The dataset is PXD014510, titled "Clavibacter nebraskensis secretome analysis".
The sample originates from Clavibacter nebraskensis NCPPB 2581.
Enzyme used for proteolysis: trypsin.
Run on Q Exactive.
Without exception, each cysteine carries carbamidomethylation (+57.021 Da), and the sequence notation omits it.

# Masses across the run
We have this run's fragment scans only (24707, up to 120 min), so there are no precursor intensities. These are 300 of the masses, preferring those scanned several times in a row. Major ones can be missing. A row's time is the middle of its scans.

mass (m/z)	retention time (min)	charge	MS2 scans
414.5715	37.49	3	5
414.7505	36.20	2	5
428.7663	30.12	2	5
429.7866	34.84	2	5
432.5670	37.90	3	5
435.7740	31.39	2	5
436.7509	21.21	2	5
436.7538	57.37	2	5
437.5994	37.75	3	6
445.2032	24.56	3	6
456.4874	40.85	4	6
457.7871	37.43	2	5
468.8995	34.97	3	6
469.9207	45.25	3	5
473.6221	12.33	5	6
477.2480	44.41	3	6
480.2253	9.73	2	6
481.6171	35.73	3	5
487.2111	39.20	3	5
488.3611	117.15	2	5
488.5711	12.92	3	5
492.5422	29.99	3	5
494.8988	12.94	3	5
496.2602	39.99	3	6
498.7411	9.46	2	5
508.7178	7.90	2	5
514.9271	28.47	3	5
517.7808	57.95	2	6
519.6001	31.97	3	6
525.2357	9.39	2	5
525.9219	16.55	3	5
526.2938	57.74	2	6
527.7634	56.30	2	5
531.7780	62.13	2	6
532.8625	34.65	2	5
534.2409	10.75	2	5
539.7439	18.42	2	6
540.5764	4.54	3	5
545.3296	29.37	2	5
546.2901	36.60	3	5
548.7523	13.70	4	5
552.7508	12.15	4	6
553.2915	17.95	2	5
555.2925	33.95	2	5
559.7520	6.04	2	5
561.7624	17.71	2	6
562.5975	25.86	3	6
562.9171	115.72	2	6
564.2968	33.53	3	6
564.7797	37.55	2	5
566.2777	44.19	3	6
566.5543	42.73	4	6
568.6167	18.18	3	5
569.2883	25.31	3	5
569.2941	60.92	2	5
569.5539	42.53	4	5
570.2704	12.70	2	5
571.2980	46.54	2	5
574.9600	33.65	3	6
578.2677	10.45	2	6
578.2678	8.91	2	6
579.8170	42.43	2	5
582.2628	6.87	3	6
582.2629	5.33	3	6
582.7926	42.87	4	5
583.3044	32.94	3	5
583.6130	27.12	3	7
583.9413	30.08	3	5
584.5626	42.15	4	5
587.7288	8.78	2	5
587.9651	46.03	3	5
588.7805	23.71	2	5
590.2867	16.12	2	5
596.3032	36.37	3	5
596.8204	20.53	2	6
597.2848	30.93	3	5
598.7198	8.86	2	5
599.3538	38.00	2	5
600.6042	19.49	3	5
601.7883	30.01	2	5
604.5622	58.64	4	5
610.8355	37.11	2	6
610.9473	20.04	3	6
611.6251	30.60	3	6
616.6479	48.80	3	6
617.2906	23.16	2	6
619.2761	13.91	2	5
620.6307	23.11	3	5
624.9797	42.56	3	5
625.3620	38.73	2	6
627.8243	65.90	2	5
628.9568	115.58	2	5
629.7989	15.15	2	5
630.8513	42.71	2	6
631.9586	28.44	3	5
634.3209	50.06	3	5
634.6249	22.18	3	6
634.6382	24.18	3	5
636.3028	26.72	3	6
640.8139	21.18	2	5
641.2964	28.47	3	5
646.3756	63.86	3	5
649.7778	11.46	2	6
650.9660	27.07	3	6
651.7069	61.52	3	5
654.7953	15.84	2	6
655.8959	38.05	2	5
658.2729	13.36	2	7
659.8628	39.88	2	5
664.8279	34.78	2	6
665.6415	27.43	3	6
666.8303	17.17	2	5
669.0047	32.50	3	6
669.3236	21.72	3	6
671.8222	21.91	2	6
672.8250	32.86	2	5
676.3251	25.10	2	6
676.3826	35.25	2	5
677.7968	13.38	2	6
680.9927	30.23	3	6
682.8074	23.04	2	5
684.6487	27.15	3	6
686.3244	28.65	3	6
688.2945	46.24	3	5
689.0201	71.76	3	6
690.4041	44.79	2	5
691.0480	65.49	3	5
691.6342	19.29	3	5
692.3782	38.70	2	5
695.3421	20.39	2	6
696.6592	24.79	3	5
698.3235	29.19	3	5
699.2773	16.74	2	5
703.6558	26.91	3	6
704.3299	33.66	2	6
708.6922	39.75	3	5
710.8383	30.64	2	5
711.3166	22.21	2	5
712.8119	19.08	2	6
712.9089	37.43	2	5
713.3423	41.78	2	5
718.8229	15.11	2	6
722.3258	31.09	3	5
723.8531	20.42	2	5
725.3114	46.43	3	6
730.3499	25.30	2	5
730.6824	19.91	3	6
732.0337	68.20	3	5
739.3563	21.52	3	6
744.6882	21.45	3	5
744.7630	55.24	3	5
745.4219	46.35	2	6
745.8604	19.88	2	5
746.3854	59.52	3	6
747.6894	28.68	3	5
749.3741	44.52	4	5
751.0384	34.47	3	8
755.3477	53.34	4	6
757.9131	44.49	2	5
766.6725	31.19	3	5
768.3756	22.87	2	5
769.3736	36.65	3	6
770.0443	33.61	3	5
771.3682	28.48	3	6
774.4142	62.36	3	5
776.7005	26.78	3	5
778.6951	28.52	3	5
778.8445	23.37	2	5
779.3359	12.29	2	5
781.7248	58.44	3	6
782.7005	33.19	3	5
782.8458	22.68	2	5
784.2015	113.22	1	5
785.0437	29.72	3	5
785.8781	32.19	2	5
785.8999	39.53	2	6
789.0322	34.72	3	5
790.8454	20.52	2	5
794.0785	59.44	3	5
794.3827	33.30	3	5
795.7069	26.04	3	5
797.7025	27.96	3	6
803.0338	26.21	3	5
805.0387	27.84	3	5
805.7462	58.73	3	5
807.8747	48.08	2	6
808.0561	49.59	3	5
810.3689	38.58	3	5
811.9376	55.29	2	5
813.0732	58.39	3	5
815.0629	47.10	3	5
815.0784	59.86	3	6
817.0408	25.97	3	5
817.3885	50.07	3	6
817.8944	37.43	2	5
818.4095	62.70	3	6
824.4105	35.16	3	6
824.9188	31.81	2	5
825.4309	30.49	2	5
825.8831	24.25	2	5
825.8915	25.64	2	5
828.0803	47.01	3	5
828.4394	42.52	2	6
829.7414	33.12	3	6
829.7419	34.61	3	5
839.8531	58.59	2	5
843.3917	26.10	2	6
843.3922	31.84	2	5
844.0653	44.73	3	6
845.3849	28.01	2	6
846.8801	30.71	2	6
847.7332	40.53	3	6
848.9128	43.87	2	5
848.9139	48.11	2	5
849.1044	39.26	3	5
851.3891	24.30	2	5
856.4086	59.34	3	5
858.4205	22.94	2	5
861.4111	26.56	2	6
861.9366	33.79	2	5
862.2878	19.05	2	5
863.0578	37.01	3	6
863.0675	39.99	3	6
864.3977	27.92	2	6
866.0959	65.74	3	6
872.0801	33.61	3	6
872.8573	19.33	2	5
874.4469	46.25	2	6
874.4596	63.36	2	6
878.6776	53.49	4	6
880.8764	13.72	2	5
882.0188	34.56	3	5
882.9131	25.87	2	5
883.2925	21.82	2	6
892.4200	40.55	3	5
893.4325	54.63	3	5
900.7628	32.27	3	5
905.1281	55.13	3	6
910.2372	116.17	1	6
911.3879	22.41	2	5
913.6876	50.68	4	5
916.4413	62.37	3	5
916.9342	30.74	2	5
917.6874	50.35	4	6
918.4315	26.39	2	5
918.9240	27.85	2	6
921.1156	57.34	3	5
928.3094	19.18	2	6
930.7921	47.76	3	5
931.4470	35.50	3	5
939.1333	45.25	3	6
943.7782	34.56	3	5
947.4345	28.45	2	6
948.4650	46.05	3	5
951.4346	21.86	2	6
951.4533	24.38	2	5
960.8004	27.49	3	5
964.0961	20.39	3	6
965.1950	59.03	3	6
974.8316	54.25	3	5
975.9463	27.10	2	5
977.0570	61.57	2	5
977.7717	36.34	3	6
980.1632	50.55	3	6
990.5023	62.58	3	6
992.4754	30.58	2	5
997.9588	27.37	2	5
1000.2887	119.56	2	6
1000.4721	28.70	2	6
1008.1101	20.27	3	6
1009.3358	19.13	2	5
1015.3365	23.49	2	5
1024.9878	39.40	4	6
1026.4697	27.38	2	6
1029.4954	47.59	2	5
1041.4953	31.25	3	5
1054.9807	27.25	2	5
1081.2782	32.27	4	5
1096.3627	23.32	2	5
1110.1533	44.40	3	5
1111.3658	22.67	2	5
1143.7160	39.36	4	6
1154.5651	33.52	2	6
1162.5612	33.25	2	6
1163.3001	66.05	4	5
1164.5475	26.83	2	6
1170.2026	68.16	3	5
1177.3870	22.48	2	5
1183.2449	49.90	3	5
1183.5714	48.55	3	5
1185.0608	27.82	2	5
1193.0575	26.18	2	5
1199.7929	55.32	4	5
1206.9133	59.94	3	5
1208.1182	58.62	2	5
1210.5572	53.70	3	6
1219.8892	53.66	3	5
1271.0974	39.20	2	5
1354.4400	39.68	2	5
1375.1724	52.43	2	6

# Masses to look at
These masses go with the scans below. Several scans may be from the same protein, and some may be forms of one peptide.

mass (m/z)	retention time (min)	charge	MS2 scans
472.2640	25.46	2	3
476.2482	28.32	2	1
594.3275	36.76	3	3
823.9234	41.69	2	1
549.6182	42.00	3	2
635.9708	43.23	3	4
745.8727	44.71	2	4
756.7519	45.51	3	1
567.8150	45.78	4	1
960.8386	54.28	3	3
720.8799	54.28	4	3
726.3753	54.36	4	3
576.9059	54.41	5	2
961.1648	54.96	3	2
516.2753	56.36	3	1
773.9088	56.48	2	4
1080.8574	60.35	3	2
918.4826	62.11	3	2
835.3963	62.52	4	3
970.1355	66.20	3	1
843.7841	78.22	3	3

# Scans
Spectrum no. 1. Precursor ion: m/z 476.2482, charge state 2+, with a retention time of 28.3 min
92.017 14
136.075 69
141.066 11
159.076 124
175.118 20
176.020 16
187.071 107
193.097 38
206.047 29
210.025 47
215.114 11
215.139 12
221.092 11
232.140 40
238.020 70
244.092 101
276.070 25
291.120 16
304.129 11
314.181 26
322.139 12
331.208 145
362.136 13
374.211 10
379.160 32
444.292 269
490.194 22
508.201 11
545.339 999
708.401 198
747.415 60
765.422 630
Rank 1: DAGYTIVGR (confidence 99%)
Source protein: Conserved secreted protein (CMN_00309, A0AAI8ZFZ3)
Assigned peaks:
545.34 → y5+
765.42 → y7+
444.29 → y4+
708.40 → y6+
331.21 → y3+
159.08 → a2+
187.07 → b2+
244.09 → b3+
136.08 → imm Y
747.42 → y7-H2O+
232.14 → y2+
193.10 → GY-CO internal
314.18 → y3-NH3+
490.19 → b5-H2O+
175.12 → y1+
215.14 → TI internal
322.14 → GYT internal
304.13 → GYT-H2O internal
508.20 → b5+
221.09 → GY internal
215.11 → y2-NH3+
374.21 → y7-H2O++

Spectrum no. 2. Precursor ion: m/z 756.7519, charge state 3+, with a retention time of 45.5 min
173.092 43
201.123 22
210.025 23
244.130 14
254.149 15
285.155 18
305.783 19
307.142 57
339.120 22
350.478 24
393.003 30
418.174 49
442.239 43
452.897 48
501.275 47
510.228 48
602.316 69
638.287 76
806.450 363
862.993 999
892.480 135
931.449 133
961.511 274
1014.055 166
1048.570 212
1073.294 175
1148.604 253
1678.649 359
Rank 1: TAASNVIVLSRPPAATALVECK (confidence 60%); else something unlisted (confidence 40%)
Source protein: Acyltransferase (wcnB, A0AAI9EJM3), if the peptide is right
Assigned peaks:
862.99 → y16++
806.45 → y15++
1048.57 → y20++
307.14 → y2+
418.17 → y3-H2O+
173.09 → b2+
201.12 → LS internal
244.13 → b3+

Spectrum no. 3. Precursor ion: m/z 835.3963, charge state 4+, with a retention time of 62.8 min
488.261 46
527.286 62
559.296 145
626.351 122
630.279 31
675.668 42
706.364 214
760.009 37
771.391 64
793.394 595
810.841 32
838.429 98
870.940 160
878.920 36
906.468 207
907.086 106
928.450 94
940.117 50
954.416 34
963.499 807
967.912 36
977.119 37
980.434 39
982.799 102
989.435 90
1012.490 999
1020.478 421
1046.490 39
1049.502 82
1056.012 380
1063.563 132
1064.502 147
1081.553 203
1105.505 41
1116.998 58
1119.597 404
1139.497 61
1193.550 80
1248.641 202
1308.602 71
Rank 1: unidentified

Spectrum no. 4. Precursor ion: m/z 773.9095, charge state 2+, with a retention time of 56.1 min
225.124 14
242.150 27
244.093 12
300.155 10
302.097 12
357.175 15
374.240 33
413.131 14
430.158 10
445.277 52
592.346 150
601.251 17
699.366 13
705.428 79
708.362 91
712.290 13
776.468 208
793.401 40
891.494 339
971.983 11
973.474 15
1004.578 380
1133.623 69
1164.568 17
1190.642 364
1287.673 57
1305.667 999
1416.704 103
Rank 1: IQDGELDAIFAGGLK (confidence 99%)
Source protein: Conserved secreted protein (CMN_00309, A0AAI8ZFZ3)
Assigned peaks:
1305.67 → y13+
1004.58 → y10+
1190.64 → y12+
891.49 → y9+
776.47 → y8+
592.35 → y6+
1416.70 → y14-NH3+
708.36 → y14-H2O++
705.43 → y7+
1133.62 → y11+
445.28 → y5+
374.24 → y4+
242.15 → b2+
357.18 → b3+
225.12 → b2-NH3+
244.09 → QD internal
302.10 → DGE internal
300.16 → GEL internal
430.16 → QDGE internal

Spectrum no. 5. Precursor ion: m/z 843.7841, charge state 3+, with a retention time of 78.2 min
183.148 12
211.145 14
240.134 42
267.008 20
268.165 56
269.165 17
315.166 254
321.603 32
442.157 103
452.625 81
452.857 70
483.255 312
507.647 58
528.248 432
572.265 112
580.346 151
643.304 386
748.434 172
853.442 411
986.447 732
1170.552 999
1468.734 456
Rank 1: QSQDLAPIMADILAPLGIGAAPAPAAG (confidence 60%); else something unlisted (confidence 40%)
Source protein: Acyltransferase (wcnB, A0AAI9EJM3), if the peptide is right
Assigned peaks:
1170.55 → b11+
528.25 → PIMAD internal
853.44 → b8+
643.30 → b6+
483.26 → y6+
315.17 → y4+
572.27 → b5+
442.16 → b4-NH3+
268.17 → PLG internal
240.13 → AAP internal
211.15 → PI internal
183.15 → PI-CO internal

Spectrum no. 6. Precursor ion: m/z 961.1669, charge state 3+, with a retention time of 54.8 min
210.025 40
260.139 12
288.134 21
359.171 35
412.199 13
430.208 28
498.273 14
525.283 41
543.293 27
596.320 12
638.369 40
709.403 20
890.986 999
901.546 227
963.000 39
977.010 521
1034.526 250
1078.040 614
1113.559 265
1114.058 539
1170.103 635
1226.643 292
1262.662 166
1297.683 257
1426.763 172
Rank 1: TWAALLASN[+0.9840]GDPTRPGNAADGITVITAAR (confidence 90%)
Source protein: Conserved secreted protein (CMN_00309, A0AAI8ZFZ3)
Assigned peaks:
890.99 → y18++
1170.10 → y24++
1078.04 → y22++
1114.06 → y23++ 13C
977.01 → y20++
1226.64 → y25++
1113.56 → y23++
1297.68 → y27++
1034.53 → y21++
901.55 → y9+
1426.76 → y15+
525.28 → b5-H2O+
638.37 → b6-H2O+
359.17 → b3+
430.21 → b4+
543.29 → b5+
288.13 → b2+
709.40 → b7-H2O+
412.20 → b4-H2O+
260.14 → a2+

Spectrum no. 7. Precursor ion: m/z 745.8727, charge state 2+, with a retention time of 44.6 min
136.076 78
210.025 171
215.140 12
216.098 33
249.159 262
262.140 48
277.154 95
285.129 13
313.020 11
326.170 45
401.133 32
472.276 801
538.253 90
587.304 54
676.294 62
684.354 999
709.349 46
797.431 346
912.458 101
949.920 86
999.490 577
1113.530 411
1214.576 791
Rank 1: YLTNSDIPDPLDK (confidence 99%)
Source protein: Conserved secreted protein (CMN_00309, A0AAI8ZFZ3)
Assigned peaks:
684.35 → y6+
472.28 → y4+
1214.58 → y11+
999.49 → y9+
1113.53 → y10+
797.43 → y7+
249.16 → a2+
912.46 → y8+
277.15 → b2+
136.08 → imm Y
676.29 → b6-H2O+
587.30 → y5+
262.14 → y2+
326.17 → DIP internal
216.10 → TN internal
215.14 → LT internal

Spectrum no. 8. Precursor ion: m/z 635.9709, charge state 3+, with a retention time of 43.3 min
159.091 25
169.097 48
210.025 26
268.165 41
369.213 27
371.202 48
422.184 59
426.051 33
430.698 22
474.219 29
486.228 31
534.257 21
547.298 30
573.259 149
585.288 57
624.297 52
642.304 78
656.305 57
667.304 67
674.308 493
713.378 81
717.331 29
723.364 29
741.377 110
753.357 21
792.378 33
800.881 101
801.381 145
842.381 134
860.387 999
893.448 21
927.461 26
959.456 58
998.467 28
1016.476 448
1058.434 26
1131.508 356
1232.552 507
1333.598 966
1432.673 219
Rank 1: TGFPAVTTDGVWTSDSHK (confidence 99%)
Source protein: Conserved secreted protein (CMN_00309, A0AAI8ZFZ3)
Assigned peaks:
860.39 → y7+
1333.60 → y12+
1232.55 → y11+
674.31 → y6+
1016.48 → y9+
1131.51 → y10+
1432.67 → y13+
573.26 → y5+
801.38 → y15++ 13C
842.38 → y7-H2O+
800.88 → y15++
667.30 → y12++
422.18 → y7-NH3++
959.46 → y8+
585.29 → PAVTTD internal
169.10 → PA internal
371.20 → y3+
268.17 → PAV internal
486.23 → y4+
998.47 → y9-H2O+
369.21 → PAVT internal
159.09 → imm W
430.70 → y7++
534.26 → y15+++

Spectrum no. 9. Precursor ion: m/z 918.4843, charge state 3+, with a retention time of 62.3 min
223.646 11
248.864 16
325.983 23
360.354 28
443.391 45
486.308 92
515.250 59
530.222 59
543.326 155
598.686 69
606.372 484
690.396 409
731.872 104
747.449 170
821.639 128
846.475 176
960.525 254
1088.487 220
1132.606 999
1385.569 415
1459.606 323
Rank 1: ALIHALQLEM[+15.9949]GIDEATANGVFGPLTR (confidence 90%)
Source protein: Conserved secreted protein (CMN_00309, A0AAI8ZFZ3)
Assigned peaks:
1132.61 → y11+
690.40 → y6+
960.53 → y9+
846.48 → y8+
747.45 → b7+
543.33 → y5+
486.31 → y4+

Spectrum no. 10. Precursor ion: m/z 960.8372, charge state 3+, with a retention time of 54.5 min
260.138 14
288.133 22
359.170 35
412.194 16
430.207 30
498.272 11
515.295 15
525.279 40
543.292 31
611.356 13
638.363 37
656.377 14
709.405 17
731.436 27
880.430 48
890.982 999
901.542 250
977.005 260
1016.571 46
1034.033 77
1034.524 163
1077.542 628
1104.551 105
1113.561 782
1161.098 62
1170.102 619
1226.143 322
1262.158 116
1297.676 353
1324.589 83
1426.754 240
Relative to scan 6, this peptide measures about 0.99 Da lighter. Shared peaks include scan 6's b2+, b3+, b4+, b5+, y9+, y15+, y18++ and y20++. Shifted by that mass, divided by the ion's charge: scan 6's y21++ to 1034.03, y22++ to 1077.54, y25++ to 1226.14.
Rank 1: TWAALLASNGDPTRPGNAADGITVITAAR (confidence 90%)
Source protein: Conserved secreted protein (CMN_00309, A0AAI8ZFZ3)
Assigned peaks:
890.98 → y18++
1077.54 → y22++
1226.14 → y25++
977.01 → y20++
901.54 → y9+
1426.75 → y15+
1104.55 → y23-NH3++
1034.03 → y21++
1161.10 → y24-NH3++
1016.57 → y10+
525.28 → b5-H2O+
638.36 → b6-H2O+
359.17 → b3+
543.29 → b5+
430.21 → b4+
731.44 → y7+
288.13 → b2+
709.41 → b7-H2O+
412.19 → b4-H2O+
515.30 → a5+
656.38 → b6+
260.14 → a2+

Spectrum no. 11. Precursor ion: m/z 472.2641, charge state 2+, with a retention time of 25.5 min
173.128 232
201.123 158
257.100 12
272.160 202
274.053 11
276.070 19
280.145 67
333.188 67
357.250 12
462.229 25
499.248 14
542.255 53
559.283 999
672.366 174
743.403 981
Rank 1: TVALPETGR (confidence 99%)
Source protein: Conserved secreted protein (CMN_00309, A0AAI8ZFZ3)
Assigned peaks:
559.28 → y5+
743.40 → y7+
173.13 → a2+
272.16 → b3+
672.37 → y6+
201.12 → b2+
333.19 → y3+
280.15 → y5++
542.26 → y5-NH3+
462.23 → y4+

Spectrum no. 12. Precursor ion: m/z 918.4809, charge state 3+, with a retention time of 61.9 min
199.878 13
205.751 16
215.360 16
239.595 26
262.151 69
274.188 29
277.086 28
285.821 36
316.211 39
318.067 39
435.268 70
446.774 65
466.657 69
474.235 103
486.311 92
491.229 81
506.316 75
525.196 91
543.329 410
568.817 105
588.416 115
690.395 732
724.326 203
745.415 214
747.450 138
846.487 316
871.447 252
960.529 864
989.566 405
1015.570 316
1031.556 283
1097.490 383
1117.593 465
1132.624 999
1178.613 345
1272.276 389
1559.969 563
The same precursor as scan 9 and at about the same time. The peaks in common include that scan's b7+, y4+, y5+, y6+, y8+, y9+ and y11+.
Rank 1: ALIHALQLEM[+15.9949]GIDEATANGVFGPLTR (confidence 90%)
Source protein: Conserved secreted protein (CMN_00309, A0AAI8ZFZ3)
Assigned peaks:
1132.62 → y11+
960.53 → y9+
690.40 → y6+
543.33 → y5+
989.57 → b9+
846.49 → y8+
1031.56 → y10+
747.45 → b7+
568.82 → b10++
486.31 → y4+
506.32 → b5+
435.27 → b4+
277.09 → EM[+15.9949] internal

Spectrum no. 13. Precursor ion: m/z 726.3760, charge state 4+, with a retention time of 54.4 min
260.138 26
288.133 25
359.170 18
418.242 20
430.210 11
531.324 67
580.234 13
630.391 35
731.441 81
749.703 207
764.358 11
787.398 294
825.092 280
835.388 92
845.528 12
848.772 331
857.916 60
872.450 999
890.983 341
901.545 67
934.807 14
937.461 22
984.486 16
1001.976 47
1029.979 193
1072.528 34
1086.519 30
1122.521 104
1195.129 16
Rank 1: TWAALLASNGDPTRPGNAADGITVITAAR with a sodium ion in place of a proton (+21.982 Da) (unlocalised) (confidence 40%); else something unlisted (confidence 60%)
Source protein: Conserved secreted protein (CMN_00309, A0AAI8ZFZ3), if the peptide is right
Assigned peaks:
872.45 → y27+++
890.98 → y18++
848.77 → y26+++
825.09 → y25+++
749.70 → y23+++
1029.98 → b21++
1122.52 → b11+
731.44 → y7+
901.55 → y9+
531.32 → y5+
630.39 → y6+
1086.52 → b22++
260.14 → a2+
288.13 → b2+
418.24 → y4+
359.17 → b3+
430.21 → b4+

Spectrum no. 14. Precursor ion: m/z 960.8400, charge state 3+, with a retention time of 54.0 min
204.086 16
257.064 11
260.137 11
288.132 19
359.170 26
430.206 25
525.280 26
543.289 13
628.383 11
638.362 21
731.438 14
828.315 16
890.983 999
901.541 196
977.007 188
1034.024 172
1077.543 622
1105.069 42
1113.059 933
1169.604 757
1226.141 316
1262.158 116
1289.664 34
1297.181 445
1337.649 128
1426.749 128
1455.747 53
The same precursor as scan 10. Recurring here: scan 10's y7+, y9+, y15+, y18++, y20++, y21++, y22++ and y25++.
Rank 1: TWAALLASNGDPTRPGNAADGITVITAAR (confidence 90%)
Source protein: Conserved secreted protein (CMN_00309, A0AAI8ZFZ3)
Assigned peaks:
890.98 → y18++
1113.06 → y23++
1169.60 → y24++
1077.54 → y22++
1297.18 → y27++
1226.14 → y25++
901.54 → y9+
977.01 → y20++
1034.02 → y21++
1426.75 → y15+
525.28 → b5-H2O+
359.17 → b3+
430.21 → b4+
638.36 → b6-H2O+
288.13 → b2+
731.44 → y7+
543.29 → b5+
260.14 → a2+

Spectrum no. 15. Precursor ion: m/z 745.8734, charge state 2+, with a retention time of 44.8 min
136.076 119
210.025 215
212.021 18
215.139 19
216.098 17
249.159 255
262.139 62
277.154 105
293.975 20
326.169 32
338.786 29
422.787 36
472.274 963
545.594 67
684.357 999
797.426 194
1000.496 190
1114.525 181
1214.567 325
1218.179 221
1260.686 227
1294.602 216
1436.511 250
The same precursor as scan 7 and at about the same time. Recurring here: that scan's b2+, y2+, y4+, y6+, y7+ and y11+.
Rank 1: YLTNSDIPDPLDK (confidence 90%)
Source protein: Conserved secreted protein (CMN_00309, A0AAI8ZFZ3)
Assigned peaks:
684.36 → y6+
472.27 → y4+
1214.57 → y11+
249.16 → a2+
797.43 → y7+
136.08 → imm Y
277.15 → b2+
262.14 → y2+
326.17 → DIP internal
215.14 → LT internal
216.10 → TN internal

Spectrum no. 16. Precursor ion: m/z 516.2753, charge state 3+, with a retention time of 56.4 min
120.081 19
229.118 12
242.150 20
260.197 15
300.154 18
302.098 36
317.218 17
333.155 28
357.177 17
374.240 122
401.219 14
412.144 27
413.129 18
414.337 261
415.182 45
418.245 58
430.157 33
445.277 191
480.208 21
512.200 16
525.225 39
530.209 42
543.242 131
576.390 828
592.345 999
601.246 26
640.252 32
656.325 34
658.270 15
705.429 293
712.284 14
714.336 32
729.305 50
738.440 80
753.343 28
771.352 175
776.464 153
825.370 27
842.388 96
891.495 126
Same neutral mass as scan 4, in a different charge state and at about the same time. Recurring here: that scan's b2+, b3+, y4+, y5+, y6+, y7+, y8+ and y9+.
Rank 1: IQDGELDAIFAGGLK (confidence 99%)
Source protein: Conserved secreted protein (CMN_00309, A0AAI8ZFZ3)
Assigned peaks:
592.35 → y6+
705.43 → y7+
445.28 → y5+
771.35 → b7+
776.46 → y8+
543.24 → b5+
891.50 → y9+
374.24 → y4+
842.39 → b8+
415.18 → DGEL internal
525.23 → b5-H2O+
302.10 → DGE internal
656.33 → b6+
430.16 → QDGE internal
753.34 → b7-H2O+
333.16 → FAGG internal
825.37 → b8-NH3+
242.15 → b2+
120.08 → imm F
300.15 → GEL internal
317.22 → y3+
357.18 → b3+
260.20 → y2+
229.12 → LD internal

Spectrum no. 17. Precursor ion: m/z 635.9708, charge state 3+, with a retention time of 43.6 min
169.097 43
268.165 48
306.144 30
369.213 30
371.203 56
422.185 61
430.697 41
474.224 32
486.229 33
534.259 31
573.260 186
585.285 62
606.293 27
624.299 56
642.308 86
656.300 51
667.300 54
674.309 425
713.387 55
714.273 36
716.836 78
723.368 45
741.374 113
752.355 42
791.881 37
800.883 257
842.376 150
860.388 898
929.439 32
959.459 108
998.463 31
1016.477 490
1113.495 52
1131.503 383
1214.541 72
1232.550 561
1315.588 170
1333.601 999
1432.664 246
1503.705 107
The same precursor as scan 8 and at about the same time. The peaks in common include that scan's y9+, y10+, y11+, y12+, y12++, y13+, y15++ and y15+++.
Rank 1: TGFPAVTTDGVWTSDSHK (confidence 99%)
Source protein: Conserved secreted protein (CMN_00309, A0AAI8ZFZ3)
Assigned peaks:
1333.60 → y12+
860.39 → y7+
1232.55 → y11+
1016.48 → y9+
674.31 → y6+
1131.50 → y10+
800.88 → y15++
1432.66 → y13+
573.26 → y5+
1315.59 → y12-H2O+
842.38 → y7-H2O+
959.46 → y8+
1503.71 → y14+
716.84 → y13++
1214.54 → y11-H2O+
585.29 → PAVTTD internal
422.19 → y7-NH3++
371.20 → y3+
667.30 → y12++
1113.50 → y10-H2O+
656.30 → y6-H2O+
268.17 → PAV internal
169.10 → PA internal
752.36 → y14++
430.70 → y7++
791.88 → y15-H2O++
486.23 → y4+
929.44 → b10-H2O+
534.26 → y15+++
998.46 → y9-H2O+
306.14 → b3+
369.21 → PAVT internal

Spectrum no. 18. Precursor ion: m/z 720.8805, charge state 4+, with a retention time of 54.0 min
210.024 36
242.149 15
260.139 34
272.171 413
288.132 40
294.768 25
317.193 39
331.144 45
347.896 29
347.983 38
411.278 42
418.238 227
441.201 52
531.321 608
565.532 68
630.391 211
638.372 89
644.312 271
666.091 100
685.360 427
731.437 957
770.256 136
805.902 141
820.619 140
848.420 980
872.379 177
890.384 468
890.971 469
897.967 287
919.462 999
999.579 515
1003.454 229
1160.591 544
Rank 1: TWAALLASNGDPTRPGNAADGITVITAAR (confidence 90%)
Source protein: Conserved secreted protein (CMN_00309, A0AAI8ZFZ3)
Assigned peaks:
731.44 → y7+
531.32 → y5+
1160.59 → y24-H2O++
418.24 → y4+
630.39 → y6+
288.13 → b2+
317.19 → y3+
260.14 → a2+
Likely co-fragmented peptide: TPEVDGYGAIQIAYGQIDPR (3+), giving y2+ 272.17, y6+ 685.36, y7+ 848.42, b9+ 890.38, y8+ 919.46

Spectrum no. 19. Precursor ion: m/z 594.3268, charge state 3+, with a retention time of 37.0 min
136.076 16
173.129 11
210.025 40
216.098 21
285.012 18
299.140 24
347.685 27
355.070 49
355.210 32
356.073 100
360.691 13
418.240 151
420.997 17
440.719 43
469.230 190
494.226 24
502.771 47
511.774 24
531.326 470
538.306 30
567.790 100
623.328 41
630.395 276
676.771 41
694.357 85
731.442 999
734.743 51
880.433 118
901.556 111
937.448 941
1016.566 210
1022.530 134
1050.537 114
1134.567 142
Relative to scan 10, this peptide measures about 1099.53 Da lighter. Recurring here: scan 10's y7+, y9+ and y10+.
Rank 1: PTRPGNAADGITVITAAR (confidence 99%)
Source protein: Conserved secreted protein (CMN_00309, A0AAI8ZFZ3)
Assigned peaks:
731.44 → y7+
937.45 → b10+
531.33 → y5+
630.40 → y6+
1016.57 → y10+
469.23 → b10++
418.24 → y4+
1134.57 → b12-NH3+
880.43 → b9+
1050.54 → b11+
901.56 → y9+
567.79 → b12-NH3++
694.36 → b7+
440.72 → b9++
623.33 → b6+
355.21 → b3+
347.69 → b7++

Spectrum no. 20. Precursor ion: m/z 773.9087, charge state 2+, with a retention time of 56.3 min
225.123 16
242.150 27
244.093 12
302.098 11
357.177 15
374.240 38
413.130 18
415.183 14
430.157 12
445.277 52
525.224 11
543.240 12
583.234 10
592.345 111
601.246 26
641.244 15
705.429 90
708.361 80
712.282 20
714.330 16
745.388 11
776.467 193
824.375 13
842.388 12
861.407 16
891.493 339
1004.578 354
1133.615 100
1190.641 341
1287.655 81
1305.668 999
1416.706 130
The same neutral mass as scan 16, in a different charge state and at about the same time. Recurring here: scan 16's b5+, b8+, y4+, y5+, y6+, y7+, y8+ and y9+.
Rank 1: IQDGELDAIFAGGLK (confidence 99%)
Source protein: Conserved secreted protein (CMN_00309, A0AAI8ZFZ3)
Assigned peaks:
1305.67 → y13+
1004.58 → y10+
1190.64 → y12+
891.49 → y9+
776.47 → y8+
1416.71 → y14-NH3+
592.35 → y6+
1133.62 → y11+
705.43 → y7+
1287.66 → y13-H2O+
708.36 → y14-H2O++
445.28 → y5+
374.24 → y4+
242.15 → b2+
225.12 → b2-NH3+
357.18 → b3+
415.18 → DGEL internal
824.38 → b8-H2O+
842.39 → b8+
244.09 → QD internal
430.16 → QDGE internal
543.24 → b5+
302.10 → DGE internal

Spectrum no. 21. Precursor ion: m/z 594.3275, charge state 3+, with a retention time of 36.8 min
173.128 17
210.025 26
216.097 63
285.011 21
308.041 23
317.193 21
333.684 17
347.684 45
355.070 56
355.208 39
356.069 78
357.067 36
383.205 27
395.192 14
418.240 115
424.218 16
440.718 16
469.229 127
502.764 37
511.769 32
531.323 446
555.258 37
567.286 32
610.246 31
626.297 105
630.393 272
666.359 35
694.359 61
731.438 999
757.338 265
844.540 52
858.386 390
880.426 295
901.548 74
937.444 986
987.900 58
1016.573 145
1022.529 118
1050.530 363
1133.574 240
Same precursor as scan 19 and at about the same time. Recurring here: scan 19's b10++, b11+, y4+, y5+, y6+, y7+, y9+ and y10+.
Rank 1: PTRPGNAADGITVITAAR (confidence 99%)
Source protein: Conserved secreted protein (CMN_00309, A0AAI8ZFZ3)
Assigned peaks:
731.44 → y7+
937.44 → b10+
531.32 → y5+
1050.53 → b11+
880.43 → b9+
630.39 → y6+
1133.57 → b12-H2O+
1016.57 → y10+
469.23 → b10++
418.24 → y4+
901.55 → y9+
694.36 → b7+
347.68 → b7++
355.21 → b3+
567.29 → b12-H2O++
383.21 → b8++
317.19 → y3+
440.72 → b9++

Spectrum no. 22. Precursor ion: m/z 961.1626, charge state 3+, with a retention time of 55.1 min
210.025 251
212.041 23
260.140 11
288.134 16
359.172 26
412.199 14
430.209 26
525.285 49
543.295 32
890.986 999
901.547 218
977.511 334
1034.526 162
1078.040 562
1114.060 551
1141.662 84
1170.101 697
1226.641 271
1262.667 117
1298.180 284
Same precursor as scan 6 and at about the same time. Shared peaks include that scan's b4+, b5+, y9+, y18++, y21++, y22++, y24++ and y25++.
Rank 1: TWAALLASN[+0.9840]GDPTRPGNAADGITVITAAR (confidence 55%); else something unlisted (confidence 45%)
Source protein: Conserved secreted protein (CMN_00309, A0AAI8ZFZ3), if the peptide is right
Assigned peaks:
890.99 → y18++
1170.10 → y24++
1078.04 → y22++
1226.64 → y25++
901.55 → y9+
1034.53 → y21++
525.29 → b5-H2O+
543.30 → b5+
359.17 → b3+
430.21 → b4+
288.13 → b2+
412.20 → b4-H2O+
260.14 → a2+

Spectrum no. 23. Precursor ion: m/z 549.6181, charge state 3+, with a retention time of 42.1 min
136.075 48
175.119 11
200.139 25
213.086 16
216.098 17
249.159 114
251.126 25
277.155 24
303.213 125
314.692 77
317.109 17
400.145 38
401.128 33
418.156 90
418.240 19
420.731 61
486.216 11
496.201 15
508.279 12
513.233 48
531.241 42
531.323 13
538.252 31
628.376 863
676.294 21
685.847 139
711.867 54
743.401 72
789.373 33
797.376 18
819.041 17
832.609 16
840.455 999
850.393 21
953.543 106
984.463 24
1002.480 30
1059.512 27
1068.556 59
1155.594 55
Relative to scan 15, the neutral mass is about 156.10 Da heavier. Recurring here: scan 15's b2+. Moved by the same mass: scan 15's y2+ to 418.24 (y3+ here), y4+ to 628.38 (y5+ here), y6+ to 840.46 (y7+ here), y7+ to 953.54 (y8+ here).
Rank 1: YLTNSDIPDPLDKR (confidence 99%)
Source protein: Conserved secreted protein (CMN_00309, A0AAI8ZFZ3)
Assigned peaks:
840.46 → y7+
628.38 → y5+
685.85 → y12++
303.21 → y2+
249.16 → a2+
953.54 → y8+
418.16 → TNSD internal
314.69 → y5++
743.40 → y6+
420.73 → y7++
1068.56 → y9+
1155.59 → y10+
136.08 → imm Y
789.37 → b7-H2O+
538.25 → PDPLD internal
277.16 → b2+
676.29 → b6-H2O+
418.24 → y3+
317.11 → NSD internal
216.10 → TN internal
213.09 → PD internal
531.32 → y4+
175.12 → y1+

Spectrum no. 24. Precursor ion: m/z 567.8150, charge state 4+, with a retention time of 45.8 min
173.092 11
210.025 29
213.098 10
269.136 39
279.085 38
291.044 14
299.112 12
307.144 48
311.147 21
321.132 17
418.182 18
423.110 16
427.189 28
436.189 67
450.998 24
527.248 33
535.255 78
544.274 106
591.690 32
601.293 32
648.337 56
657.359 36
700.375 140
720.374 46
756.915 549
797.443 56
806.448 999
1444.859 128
Rank 1: TAASNVIVLSRPPAATALVECK (confidence 90%)
Source protein: Acyltransferase (wcnB, A0AAI9EJM3)
Assigned peaks:
806.45 → y15++
756.92 → y14++
700.38 → y13++
544.27 → b6+
535.26 → y4+
436.19 → y3+
797.44 → y15-H2O++
648.34 → y5+
307.14 → y2+
657.36 → b7+
527.25 → b6-NH3+
427.19 → b5-H2O+
418.18 → y3-H2O+
173.09 → b2+

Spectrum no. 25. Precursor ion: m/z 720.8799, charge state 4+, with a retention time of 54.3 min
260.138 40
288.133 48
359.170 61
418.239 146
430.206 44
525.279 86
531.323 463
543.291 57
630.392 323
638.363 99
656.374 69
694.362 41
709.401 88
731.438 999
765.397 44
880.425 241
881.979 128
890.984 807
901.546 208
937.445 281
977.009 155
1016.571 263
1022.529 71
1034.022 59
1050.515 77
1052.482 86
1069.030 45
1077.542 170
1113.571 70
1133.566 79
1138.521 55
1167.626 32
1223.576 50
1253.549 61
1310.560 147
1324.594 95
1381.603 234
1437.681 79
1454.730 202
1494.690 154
Same neutral mass as scan 10, at another charge and at about the same time. Shared peaks include scan 10's b6+, y7+, y9+, y10+, y18++, y20++, y21++ and y22++.
Rank 1: TWAALLASNGDPTRPGNAADGITVITAAR (confidence 99%)
Source protein: Conserved secreted protein (CMN_00309, A0AAI8ZFZ3)
Assigned peaks:
731.44 → y7+
890.98 → y18++
531.32 → y5+
630.39 → y6+
1016.57 → y10+
901.55 → y9+
1454.73 → b14+
1077.54 → y22++
977.01 → y20++
418.24 → y4+
881.98 → y18-H2O++
638.36 → b6-H2O+
709.40 → b7-H2O+
525.28 → b5-H2O+
656.37 → b6+
359.17 → b3+
1034.02 → y21++
543.29 → b5+
288.13 → b2+
1069.03 → y22-NH3++
430.21 → b4+
260.14 → a2+

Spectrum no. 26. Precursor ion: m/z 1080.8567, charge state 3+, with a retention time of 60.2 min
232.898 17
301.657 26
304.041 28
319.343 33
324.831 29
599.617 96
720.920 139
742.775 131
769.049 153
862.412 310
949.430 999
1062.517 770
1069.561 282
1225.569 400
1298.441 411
Rank 1: EMNATKPALILMSEAVDNSYLSSGATGGAADR (confidence 60%); else something unlisted (confidence 40%)
Source protein: Acyltransferase (wcnB, A0AAI9EJM3), if the peptide is right
Assigned peaks:
949.43 → y11+
1062.52 → y12+
1225.57 → y13+
862.41 → y10+
1069.56 → b10+

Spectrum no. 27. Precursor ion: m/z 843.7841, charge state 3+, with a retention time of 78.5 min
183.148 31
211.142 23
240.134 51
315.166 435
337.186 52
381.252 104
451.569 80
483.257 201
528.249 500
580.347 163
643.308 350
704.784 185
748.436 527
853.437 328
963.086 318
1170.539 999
Rank 1: QSQDLAPIMADILAPLGIGAAPAPAAG (confidence 60%); else something unlisted (confidence 40%)
Source protein: Acyltransferase (wcnB, A0AAI9EJM3), if the peptide is right
Assigned peaks:
1170.54 → b11+
528.25 → PIMAD internal
315.17 → y4+
643.31 → b6+
853.44 → b8+
483.26 → y6+
381.25 → PLGI internal
337.19 → APAP internal
240.13 → AAP internal
183.15 → PI-CO internal
211.14 → PI internal

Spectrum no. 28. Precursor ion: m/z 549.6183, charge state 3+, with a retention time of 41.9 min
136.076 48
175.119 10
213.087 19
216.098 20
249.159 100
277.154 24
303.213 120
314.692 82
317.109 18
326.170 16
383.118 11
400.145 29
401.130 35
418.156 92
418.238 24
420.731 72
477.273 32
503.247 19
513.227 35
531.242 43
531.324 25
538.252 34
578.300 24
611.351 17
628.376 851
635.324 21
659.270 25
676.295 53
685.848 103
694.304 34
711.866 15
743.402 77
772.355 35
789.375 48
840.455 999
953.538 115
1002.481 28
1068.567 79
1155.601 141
Same precursor as scan 23 and at about the same time. Recurring here: that scan's y5++, y6+, y7+, y7++, y8+, y9+, y10+ and y12++.
Rank 1: YLTNSDIPDPLDKR (confidence 99%)
Source protein: Conserved secreted protein (CMN_00309, A0AAI8ZFZ3)
Assigned peaks:
840.46 → y7+
628.38 → y5+
1155.60 → y10+
303.21 → y2+
953.54 → y8+
685.85 → y12++
249.16 → a2+
418.16 → TNSD internal
314.69 → y5++
1068.57 → y9+
743.40 → y6+
420.73 → y7++
676.30 → b6-H2O+
789.38 → b7-H2O+
136.08 → imm Y
694.30 → b6+
538.25 → PDPLD internal
477.27 → y8++
531.32 → y4+
578.30 → y10++
418.24 → y3+
277.15 → b2+
635.32 → y11++
216.10 → TN internal
213.09 → PD internal
317.11 → NSD internal
611.35 → y5-NH3+
326.17 → DIP internal
175.12 → y1+

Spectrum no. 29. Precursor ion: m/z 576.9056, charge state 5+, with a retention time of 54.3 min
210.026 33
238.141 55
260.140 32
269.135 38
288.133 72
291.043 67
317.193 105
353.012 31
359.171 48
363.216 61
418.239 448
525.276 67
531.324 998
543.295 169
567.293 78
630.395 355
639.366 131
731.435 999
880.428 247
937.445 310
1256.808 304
The same neutral mass as scan 25, at another charge and at about the same time. The peaks in common include scan 25's b2+, b3+, b5+, y4+, y5+, y6+ and y7+.
Rank 1: TWAALLASNGDPTRPGNAADGITVITAAR (confidence 90%)
Source protein: Conserved secreted protein (CMN_00309, A0AAI8ZFZ3)
Assigned peaks:
731.44 → y7+
531.32 → y5+
418.24 → y4+
630.40 → y6+
543.30 → b5+
317.19 → y3+
288.13 → b2+
525.28 → b5-H2O+
359.17 → b3+
260.14 → a2+

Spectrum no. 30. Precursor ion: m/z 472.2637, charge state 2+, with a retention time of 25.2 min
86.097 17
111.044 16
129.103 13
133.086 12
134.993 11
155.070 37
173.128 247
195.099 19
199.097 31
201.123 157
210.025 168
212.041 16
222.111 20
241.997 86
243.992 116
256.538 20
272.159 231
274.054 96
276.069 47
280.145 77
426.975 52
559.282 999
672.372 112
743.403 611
Same precursor as scan 11 and at about the same time. Recurring here: that scan's b2+, b3+, y5+, y5++, y6+ and y7+.
Rank 1: TVALPETGR (confidence 90%)
Source protein: Conserved secreted protein (CMN_00309, A0AAI8ZFZ3)
Assigned peaks:
559.28 → y5+
743.40 → y7+
173.13 → a2+
272.16 → b3+
201.12 → b2+
672.37 → y6+
280.15 → y5++
86.10 → imm L/I

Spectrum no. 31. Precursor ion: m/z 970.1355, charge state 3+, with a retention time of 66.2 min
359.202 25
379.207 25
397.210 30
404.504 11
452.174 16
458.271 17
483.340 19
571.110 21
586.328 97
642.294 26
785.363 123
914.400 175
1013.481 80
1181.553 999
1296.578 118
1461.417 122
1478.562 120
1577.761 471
Rank 1: GEQVSAALAADEWPALDPAVESFGDFGR isolated at M+3 (confidence 90%)
Source protein: Acyltransferase (wcnB, A0AAI9EJM3)
Assigned peaks:
1181.55 → y11+
1577.76 → y15+
914.40 → y8+
785.36 → y7+
1296.58 → y12+
1013.48 → b11+
379.21 → y3+

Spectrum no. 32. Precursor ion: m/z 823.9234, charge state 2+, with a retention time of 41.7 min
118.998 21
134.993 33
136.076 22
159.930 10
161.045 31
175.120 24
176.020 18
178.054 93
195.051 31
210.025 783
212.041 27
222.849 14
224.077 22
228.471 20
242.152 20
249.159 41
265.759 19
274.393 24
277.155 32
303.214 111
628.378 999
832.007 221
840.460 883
Same neutral mass as scan 23, in a different charge state and at about the same time. Shared peaks include scan 23's b2+, y1+, y2+, y5+ and y7+.
Rank 1: YLTNSDIPDPLDKR (confidence 90%)
Source protein: Conserved secreted protein (CMN_00309, A0AAI8ZFZ3)
Assigned peaks:
628.38 → y5+
840.46 → y7+
303.21 → y2+
249.16 → a2+
277.16 → b2+
175.12 → y1+
136.08 → imm Y

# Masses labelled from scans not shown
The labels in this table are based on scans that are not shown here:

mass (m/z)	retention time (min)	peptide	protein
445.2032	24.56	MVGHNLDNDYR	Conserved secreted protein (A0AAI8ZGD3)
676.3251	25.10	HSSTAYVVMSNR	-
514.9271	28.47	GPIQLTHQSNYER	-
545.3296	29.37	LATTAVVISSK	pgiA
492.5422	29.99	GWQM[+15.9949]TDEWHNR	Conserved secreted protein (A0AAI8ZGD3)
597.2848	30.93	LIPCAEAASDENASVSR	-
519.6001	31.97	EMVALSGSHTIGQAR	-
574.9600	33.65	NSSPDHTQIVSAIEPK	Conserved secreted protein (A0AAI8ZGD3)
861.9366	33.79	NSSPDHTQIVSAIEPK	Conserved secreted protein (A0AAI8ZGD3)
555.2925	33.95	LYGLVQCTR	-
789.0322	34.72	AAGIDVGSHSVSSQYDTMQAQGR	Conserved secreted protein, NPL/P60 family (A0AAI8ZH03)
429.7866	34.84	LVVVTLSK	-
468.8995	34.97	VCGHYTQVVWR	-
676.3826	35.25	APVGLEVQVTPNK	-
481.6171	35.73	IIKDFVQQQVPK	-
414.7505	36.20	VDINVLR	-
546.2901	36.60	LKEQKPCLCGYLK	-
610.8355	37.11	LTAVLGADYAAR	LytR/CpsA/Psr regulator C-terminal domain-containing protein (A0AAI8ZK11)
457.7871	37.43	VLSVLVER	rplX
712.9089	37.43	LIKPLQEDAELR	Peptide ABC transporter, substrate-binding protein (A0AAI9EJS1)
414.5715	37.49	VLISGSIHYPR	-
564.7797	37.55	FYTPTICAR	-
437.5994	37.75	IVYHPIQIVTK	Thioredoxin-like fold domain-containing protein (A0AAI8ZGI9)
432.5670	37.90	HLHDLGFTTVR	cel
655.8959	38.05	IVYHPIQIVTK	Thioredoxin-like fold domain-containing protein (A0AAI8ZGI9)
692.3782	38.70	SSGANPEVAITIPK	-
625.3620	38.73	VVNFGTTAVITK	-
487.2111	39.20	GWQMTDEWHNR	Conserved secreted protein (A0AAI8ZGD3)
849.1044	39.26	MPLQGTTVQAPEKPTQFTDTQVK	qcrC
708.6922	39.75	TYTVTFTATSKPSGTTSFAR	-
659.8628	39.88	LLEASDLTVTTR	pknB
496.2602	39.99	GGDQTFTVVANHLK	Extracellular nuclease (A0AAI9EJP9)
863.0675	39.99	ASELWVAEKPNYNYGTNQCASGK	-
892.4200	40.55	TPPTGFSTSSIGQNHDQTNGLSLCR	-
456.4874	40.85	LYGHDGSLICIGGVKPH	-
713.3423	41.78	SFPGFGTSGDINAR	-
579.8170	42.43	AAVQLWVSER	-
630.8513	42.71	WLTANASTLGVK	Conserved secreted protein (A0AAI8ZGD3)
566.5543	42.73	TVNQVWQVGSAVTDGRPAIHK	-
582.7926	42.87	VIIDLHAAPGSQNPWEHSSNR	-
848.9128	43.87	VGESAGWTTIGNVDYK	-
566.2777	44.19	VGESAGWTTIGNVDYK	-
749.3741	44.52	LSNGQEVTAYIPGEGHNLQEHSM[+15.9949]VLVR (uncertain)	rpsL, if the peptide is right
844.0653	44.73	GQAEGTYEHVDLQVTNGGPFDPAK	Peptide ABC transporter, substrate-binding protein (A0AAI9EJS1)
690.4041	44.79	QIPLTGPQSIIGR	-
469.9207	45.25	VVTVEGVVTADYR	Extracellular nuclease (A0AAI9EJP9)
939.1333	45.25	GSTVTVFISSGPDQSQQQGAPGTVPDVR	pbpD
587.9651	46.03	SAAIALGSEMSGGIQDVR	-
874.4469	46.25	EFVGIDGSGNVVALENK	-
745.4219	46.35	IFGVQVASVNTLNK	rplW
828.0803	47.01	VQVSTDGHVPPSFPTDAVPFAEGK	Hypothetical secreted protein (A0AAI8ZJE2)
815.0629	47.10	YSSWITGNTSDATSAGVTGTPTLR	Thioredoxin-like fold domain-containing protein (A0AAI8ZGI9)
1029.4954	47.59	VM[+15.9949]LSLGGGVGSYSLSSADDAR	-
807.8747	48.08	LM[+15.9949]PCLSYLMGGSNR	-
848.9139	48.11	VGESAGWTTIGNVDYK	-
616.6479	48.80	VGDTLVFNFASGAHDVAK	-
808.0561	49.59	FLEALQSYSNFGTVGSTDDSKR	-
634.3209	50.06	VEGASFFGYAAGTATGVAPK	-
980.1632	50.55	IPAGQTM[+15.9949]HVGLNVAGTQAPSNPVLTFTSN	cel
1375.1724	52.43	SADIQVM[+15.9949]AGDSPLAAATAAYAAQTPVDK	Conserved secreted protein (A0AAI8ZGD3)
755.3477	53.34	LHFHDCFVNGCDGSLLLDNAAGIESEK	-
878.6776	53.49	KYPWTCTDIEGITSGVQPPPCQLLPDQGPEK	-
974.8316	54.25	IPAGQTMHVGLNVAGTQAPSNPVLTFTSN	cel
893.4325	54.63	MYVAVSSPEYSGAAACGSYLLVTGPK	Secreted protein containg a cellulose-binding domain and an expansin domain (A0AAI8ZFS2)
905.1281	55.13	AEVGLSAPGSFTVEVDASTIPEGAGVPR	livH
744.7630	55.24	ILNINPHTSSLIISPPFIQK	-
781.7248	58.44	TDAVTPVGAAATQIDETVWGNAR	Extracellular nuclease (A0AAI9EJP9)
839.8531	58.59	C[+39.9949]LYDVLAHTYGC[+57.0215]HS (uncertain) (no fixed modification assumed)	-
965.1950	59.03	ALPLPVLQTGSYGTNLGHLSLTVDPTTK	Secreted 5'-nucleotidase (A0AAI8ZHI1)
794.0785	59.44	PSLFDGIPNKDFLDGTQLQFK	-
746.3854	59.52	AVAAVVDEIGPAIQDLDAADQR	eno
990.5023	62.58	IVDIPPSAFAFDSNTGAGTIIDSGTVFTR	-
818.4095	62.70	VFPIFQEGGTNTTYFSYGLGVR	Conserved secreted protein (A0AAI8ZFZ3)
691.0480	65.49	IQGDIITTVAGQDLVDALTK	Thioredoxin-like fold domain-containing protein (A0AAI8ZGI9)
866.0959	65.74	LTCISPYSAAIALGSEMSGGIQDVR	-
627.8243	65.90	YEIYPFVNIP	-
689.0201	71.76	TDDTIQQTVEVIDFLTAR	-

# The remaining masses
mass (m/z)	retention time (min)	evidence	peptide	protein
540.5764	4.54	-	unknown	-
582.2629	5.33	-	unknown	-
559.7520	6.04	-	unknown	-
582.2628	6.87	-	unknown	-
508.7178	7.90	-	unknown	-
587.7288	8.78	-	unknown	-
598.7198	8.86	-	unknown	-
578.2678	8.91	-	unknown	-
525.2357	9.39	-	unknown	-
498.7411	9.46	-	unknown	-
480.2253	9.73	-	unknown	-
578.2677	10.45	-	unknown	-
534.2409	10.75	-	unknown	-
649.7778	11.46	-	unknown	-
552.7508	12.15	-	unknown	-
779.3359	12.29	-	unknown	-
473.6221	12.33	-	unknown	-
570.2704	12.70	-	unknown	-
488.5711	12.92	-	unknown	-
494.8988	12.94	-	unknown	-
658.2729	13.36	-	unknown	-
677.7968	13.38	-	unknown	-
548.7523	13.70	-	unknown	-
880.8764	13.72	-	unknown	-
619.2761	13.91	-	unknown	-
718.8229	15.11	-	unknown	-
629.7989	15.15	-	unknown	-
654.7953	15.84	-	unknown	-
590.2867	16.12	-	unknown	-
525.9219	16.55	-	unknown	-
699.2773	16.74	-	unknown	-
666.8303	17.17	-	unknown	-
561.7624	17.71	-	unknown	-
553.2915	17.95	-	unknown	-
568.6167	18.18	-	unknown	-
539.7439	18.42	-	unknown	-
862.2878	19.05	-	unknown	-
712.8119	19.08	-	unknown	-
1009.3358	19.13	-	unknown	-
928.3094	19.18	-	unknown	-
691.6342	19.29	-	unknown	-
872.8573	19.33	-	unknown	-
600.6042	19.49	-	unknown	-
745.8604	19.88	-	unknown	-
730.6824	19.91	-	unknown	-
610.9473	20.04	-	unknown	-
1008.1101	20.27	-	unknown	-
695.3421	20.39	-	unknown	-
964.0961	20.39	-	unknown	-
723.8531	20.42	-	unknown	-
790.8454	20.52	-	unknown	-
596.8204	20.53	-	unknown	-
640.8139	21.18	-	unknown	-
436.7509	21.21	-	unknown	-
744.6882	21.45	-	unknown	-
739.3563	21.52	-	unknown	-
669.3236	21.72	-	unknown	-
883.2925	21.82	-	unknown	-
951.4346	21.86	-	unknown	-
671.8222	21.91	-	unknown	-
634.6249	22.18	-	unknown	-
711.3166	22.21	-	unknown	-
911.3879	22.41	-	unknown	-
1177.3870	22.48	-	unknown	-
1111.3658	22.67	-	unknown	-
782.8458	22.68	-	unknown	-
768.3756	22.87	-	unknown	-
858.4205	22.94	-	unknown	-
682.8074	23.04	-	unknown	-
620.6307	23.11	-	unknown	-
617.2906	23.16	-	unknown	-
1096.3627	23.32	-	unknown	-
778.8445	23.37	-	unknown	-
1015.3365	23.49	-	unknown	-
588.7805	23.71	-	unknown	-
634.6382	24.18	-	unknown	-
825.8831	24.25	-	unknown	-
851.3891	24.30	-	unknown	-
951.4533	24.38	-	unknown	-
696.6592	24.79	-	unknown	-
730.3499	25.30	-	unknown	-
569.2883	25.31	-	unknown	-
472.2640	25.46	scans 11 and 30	TVALPETGR	Conserved secreted protein (A0AAI8ZFZ3)
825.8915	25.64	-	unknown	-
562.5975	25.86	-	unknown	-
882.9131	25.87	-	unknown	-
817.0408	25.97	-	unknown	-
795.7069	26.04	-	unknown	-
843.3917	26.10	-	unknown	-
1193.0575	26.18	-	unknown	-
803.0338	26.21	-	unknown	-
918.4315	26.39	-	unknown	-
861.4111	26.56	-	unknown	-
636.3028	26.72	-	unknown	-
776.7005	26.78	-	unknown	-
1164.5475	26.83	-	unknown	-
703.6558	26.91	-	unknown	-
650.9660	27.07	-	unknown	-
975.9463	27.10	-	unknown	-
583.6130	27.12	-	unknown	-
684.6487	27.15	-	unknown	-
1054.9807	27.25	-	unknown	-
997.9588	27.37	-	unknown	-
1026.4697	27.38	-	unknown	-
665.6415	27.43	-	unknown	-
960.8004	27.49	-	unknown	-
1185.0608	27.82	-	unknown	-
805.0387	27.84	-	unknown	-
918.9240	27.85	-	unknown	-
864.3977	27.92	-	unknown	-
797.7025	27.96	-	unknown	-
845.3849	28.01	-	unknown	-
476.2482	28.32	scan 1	DAGYTIVGR	Conserved secreted protein (A0AAI8ZFZ3)
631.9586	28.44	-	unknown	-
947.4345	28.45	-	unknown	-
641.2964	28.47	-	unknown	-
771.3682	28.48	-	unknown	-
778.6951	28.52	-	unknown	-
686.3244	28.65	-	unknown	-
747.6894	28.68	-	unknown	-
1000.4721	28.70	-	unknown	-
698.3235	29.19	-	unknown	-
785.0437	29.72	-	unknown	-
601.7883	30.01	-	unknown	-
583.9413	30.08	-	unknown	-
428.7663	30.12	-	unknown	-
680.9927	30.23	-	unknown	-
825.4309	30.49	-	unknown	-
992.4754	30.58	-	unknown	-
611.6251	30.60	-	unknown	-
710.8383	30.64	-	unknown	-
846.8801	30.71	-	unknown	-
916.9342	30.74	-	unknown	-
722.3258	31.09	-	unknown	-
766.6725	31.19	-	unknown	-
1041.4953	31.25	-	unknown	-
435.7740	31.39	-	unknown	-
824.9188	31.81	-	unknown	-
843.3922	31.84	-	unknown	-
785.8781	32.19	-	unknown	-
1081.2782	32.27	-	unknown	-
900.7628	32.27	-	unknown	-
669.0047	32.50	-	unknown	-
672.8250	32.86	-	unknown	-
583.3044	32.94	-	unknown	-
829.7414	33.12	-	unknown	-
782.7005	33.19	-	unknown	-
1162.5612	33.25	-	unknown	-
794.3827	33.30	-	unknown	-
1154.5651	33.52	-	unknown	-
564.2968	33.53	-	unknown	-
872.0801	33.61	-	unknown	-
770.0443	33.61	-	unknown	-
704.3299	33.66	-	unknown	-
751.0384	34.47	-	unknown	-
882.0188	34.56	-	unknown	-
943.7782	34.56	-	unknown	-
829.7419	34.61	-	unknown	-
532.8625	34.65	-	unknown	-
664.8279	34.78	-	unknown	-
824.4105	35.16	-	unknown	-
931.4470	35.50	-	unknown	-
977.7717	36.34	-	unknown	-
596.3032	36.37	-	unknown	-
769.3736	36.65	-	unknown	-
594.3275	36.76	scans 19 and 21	PTRPGNAADGITVITAAR	Conserved secreted protein (A0AAI8ZFZ3)
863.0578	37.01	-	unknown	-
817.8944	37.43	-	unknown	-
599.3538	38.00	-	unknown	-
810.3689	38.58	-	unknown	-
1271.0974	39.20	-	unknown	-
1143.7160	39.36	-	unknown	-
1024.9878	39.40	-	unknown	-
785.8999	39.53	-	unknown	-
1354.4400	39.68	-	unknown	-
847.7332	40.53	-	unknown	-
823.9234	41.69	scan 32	YLTNSDIPDPLDKR	Conserved secreted protein (A0AAI8ZFZ3)
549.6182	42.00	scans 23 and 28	YLTNSDIPDPLDKR	Conserved secreted protein (A0AAI8ZFZ3)
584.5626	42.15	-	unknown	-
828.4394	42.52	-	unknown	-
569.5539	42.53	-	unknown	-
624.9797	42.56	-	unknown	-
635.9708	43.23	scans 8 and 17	TGFPAVTTDGVWTSDSHK	Conserved secreted protein (A0AAI8ZFZ3)
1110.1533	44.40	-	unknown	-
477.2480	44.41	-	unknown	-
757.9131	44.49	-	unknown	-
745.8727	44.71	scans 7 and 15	YLTNSDIPDPLDK	Conserved secreted protein (A0AAI8ZFZ3)
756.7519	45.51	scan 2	TAASNVIVLSRPPAATALVECK (uncertain)	wcnB, if the peptide is right
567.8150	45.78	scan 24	TAASNVIVLSRPPAATALVECK	wcnB
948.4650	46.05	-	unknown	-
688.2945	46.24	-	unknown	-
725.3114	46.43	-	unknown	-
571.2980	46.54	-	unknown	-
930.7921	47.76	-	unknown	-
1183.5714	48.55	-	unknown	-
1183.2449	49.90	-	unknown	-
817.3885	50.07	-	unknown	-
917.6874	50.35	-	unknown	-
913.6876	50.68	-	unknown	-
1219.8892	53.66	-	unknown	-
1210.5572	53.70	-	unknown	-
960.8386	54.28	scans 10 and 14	TWAALLASNGDPTRPGNAADGITVITAAR	Conserved secreted protein (A0AAI8ZFZ3)
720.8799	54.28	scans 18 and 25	TWAALLASNGDPTRPGNAADGITVITAAR	Conserved secreted protein (A0AAI8ZFZ3)
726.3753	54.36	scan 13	TWAALLASNGDPTRPGNAADGITVITAAR and a sodium ion in place of a proton (+21.982 Da), position not fixed by the fragments (only a guess)	Conserved secreted protein (A0AAI8ZFZ3), if the peptide is right
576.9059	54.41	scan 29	TWAALLASNGDPTRPGNAADGITVITAAR	Conserved secreted protein (A0AAI8ZFZ3)
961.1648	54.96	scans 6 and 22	TWAALLASN[+0.9840]GDPTRPGNAADGITVITAAR	Conserved secreted protein (A0AAI8ZFZ3)
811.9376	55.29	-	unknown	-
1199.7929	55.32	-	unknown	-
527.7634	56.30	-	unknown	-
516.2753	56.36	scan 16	IQDGELDAIFAGGLK	Conserved secreted protein (A0AAI8ZFZ3)
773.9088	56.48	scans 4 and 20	IQDGELDAIFAGGLK	Conserved secreted protein (A0AAI8ZFZ3)
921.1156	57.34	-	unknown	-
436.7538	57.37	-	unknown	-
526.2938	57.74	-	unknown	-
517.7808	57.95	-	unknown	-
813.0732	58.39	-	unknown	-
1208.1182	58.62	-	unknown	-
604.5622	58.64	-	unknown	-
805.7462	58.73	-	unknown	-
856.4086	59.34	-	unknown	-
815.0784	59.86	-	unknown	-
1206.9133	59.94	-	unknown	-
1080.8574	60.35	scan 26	EMNATKPALILMSEAVDNSYLSSGATGGAADR (uncertain)	wcnB, if the peptide is right
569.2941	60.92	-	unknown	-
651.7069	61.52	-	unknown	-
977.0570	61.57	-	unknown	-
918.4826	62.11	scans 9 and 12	ALIHALQLEM[+15.9949]GIDEATANGVFGPLTR	Conserved secreted protein (A0AAI8ZFZ3)
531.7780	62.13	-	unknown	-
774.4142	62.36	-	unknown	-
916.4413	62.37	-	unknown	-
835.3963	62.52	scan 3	unknown	-
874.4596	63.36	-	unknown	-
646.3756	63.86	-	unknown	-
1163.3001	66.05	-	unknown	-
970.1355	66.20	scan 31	GEQVSAALAADEWPALDPAVESFGDFGR isolated at M+3	wcnB
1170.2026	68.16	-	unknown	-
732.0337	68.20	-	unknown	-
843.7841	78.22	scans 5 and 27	QSQDLAPIMADILAPLGIGAAPAPAAG (uncertain)	wcnB, if the peptide is right
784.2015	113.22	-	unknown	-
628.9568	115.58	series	probably an ethoxylated polymer, one of a series with steps of C2H4O	-
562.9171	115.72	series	probably an ethoxylated polymer, one of a series with steps of C2H4O	-
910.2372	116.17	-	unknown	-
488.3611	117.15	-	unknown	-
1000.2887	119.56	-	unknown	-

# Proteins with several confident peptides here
- Scans 1, 4, 6, 7, 8, 9, 10, 11, 12, 14, 15, 16, 17, 18, 19, 20, 21, 23, 25, 28, 29, 30 and 32: 9 peptides of Conserved secreted protein (CMN_00309, A0AAI8ZFZ3). These scans cover residues 72-115, 171-179, 184-212 and 218-255 of its 414 residues. Scans 13 and 22 may belong here too.
- Scans 24 and 31: 2 peptides of Acyltransferase (wcnB, A0AAI9EJM3). These scans cover residues 465-492 and 642-663 of its 759 residues. Scans 2, 5, 26 and 27 may belong here too.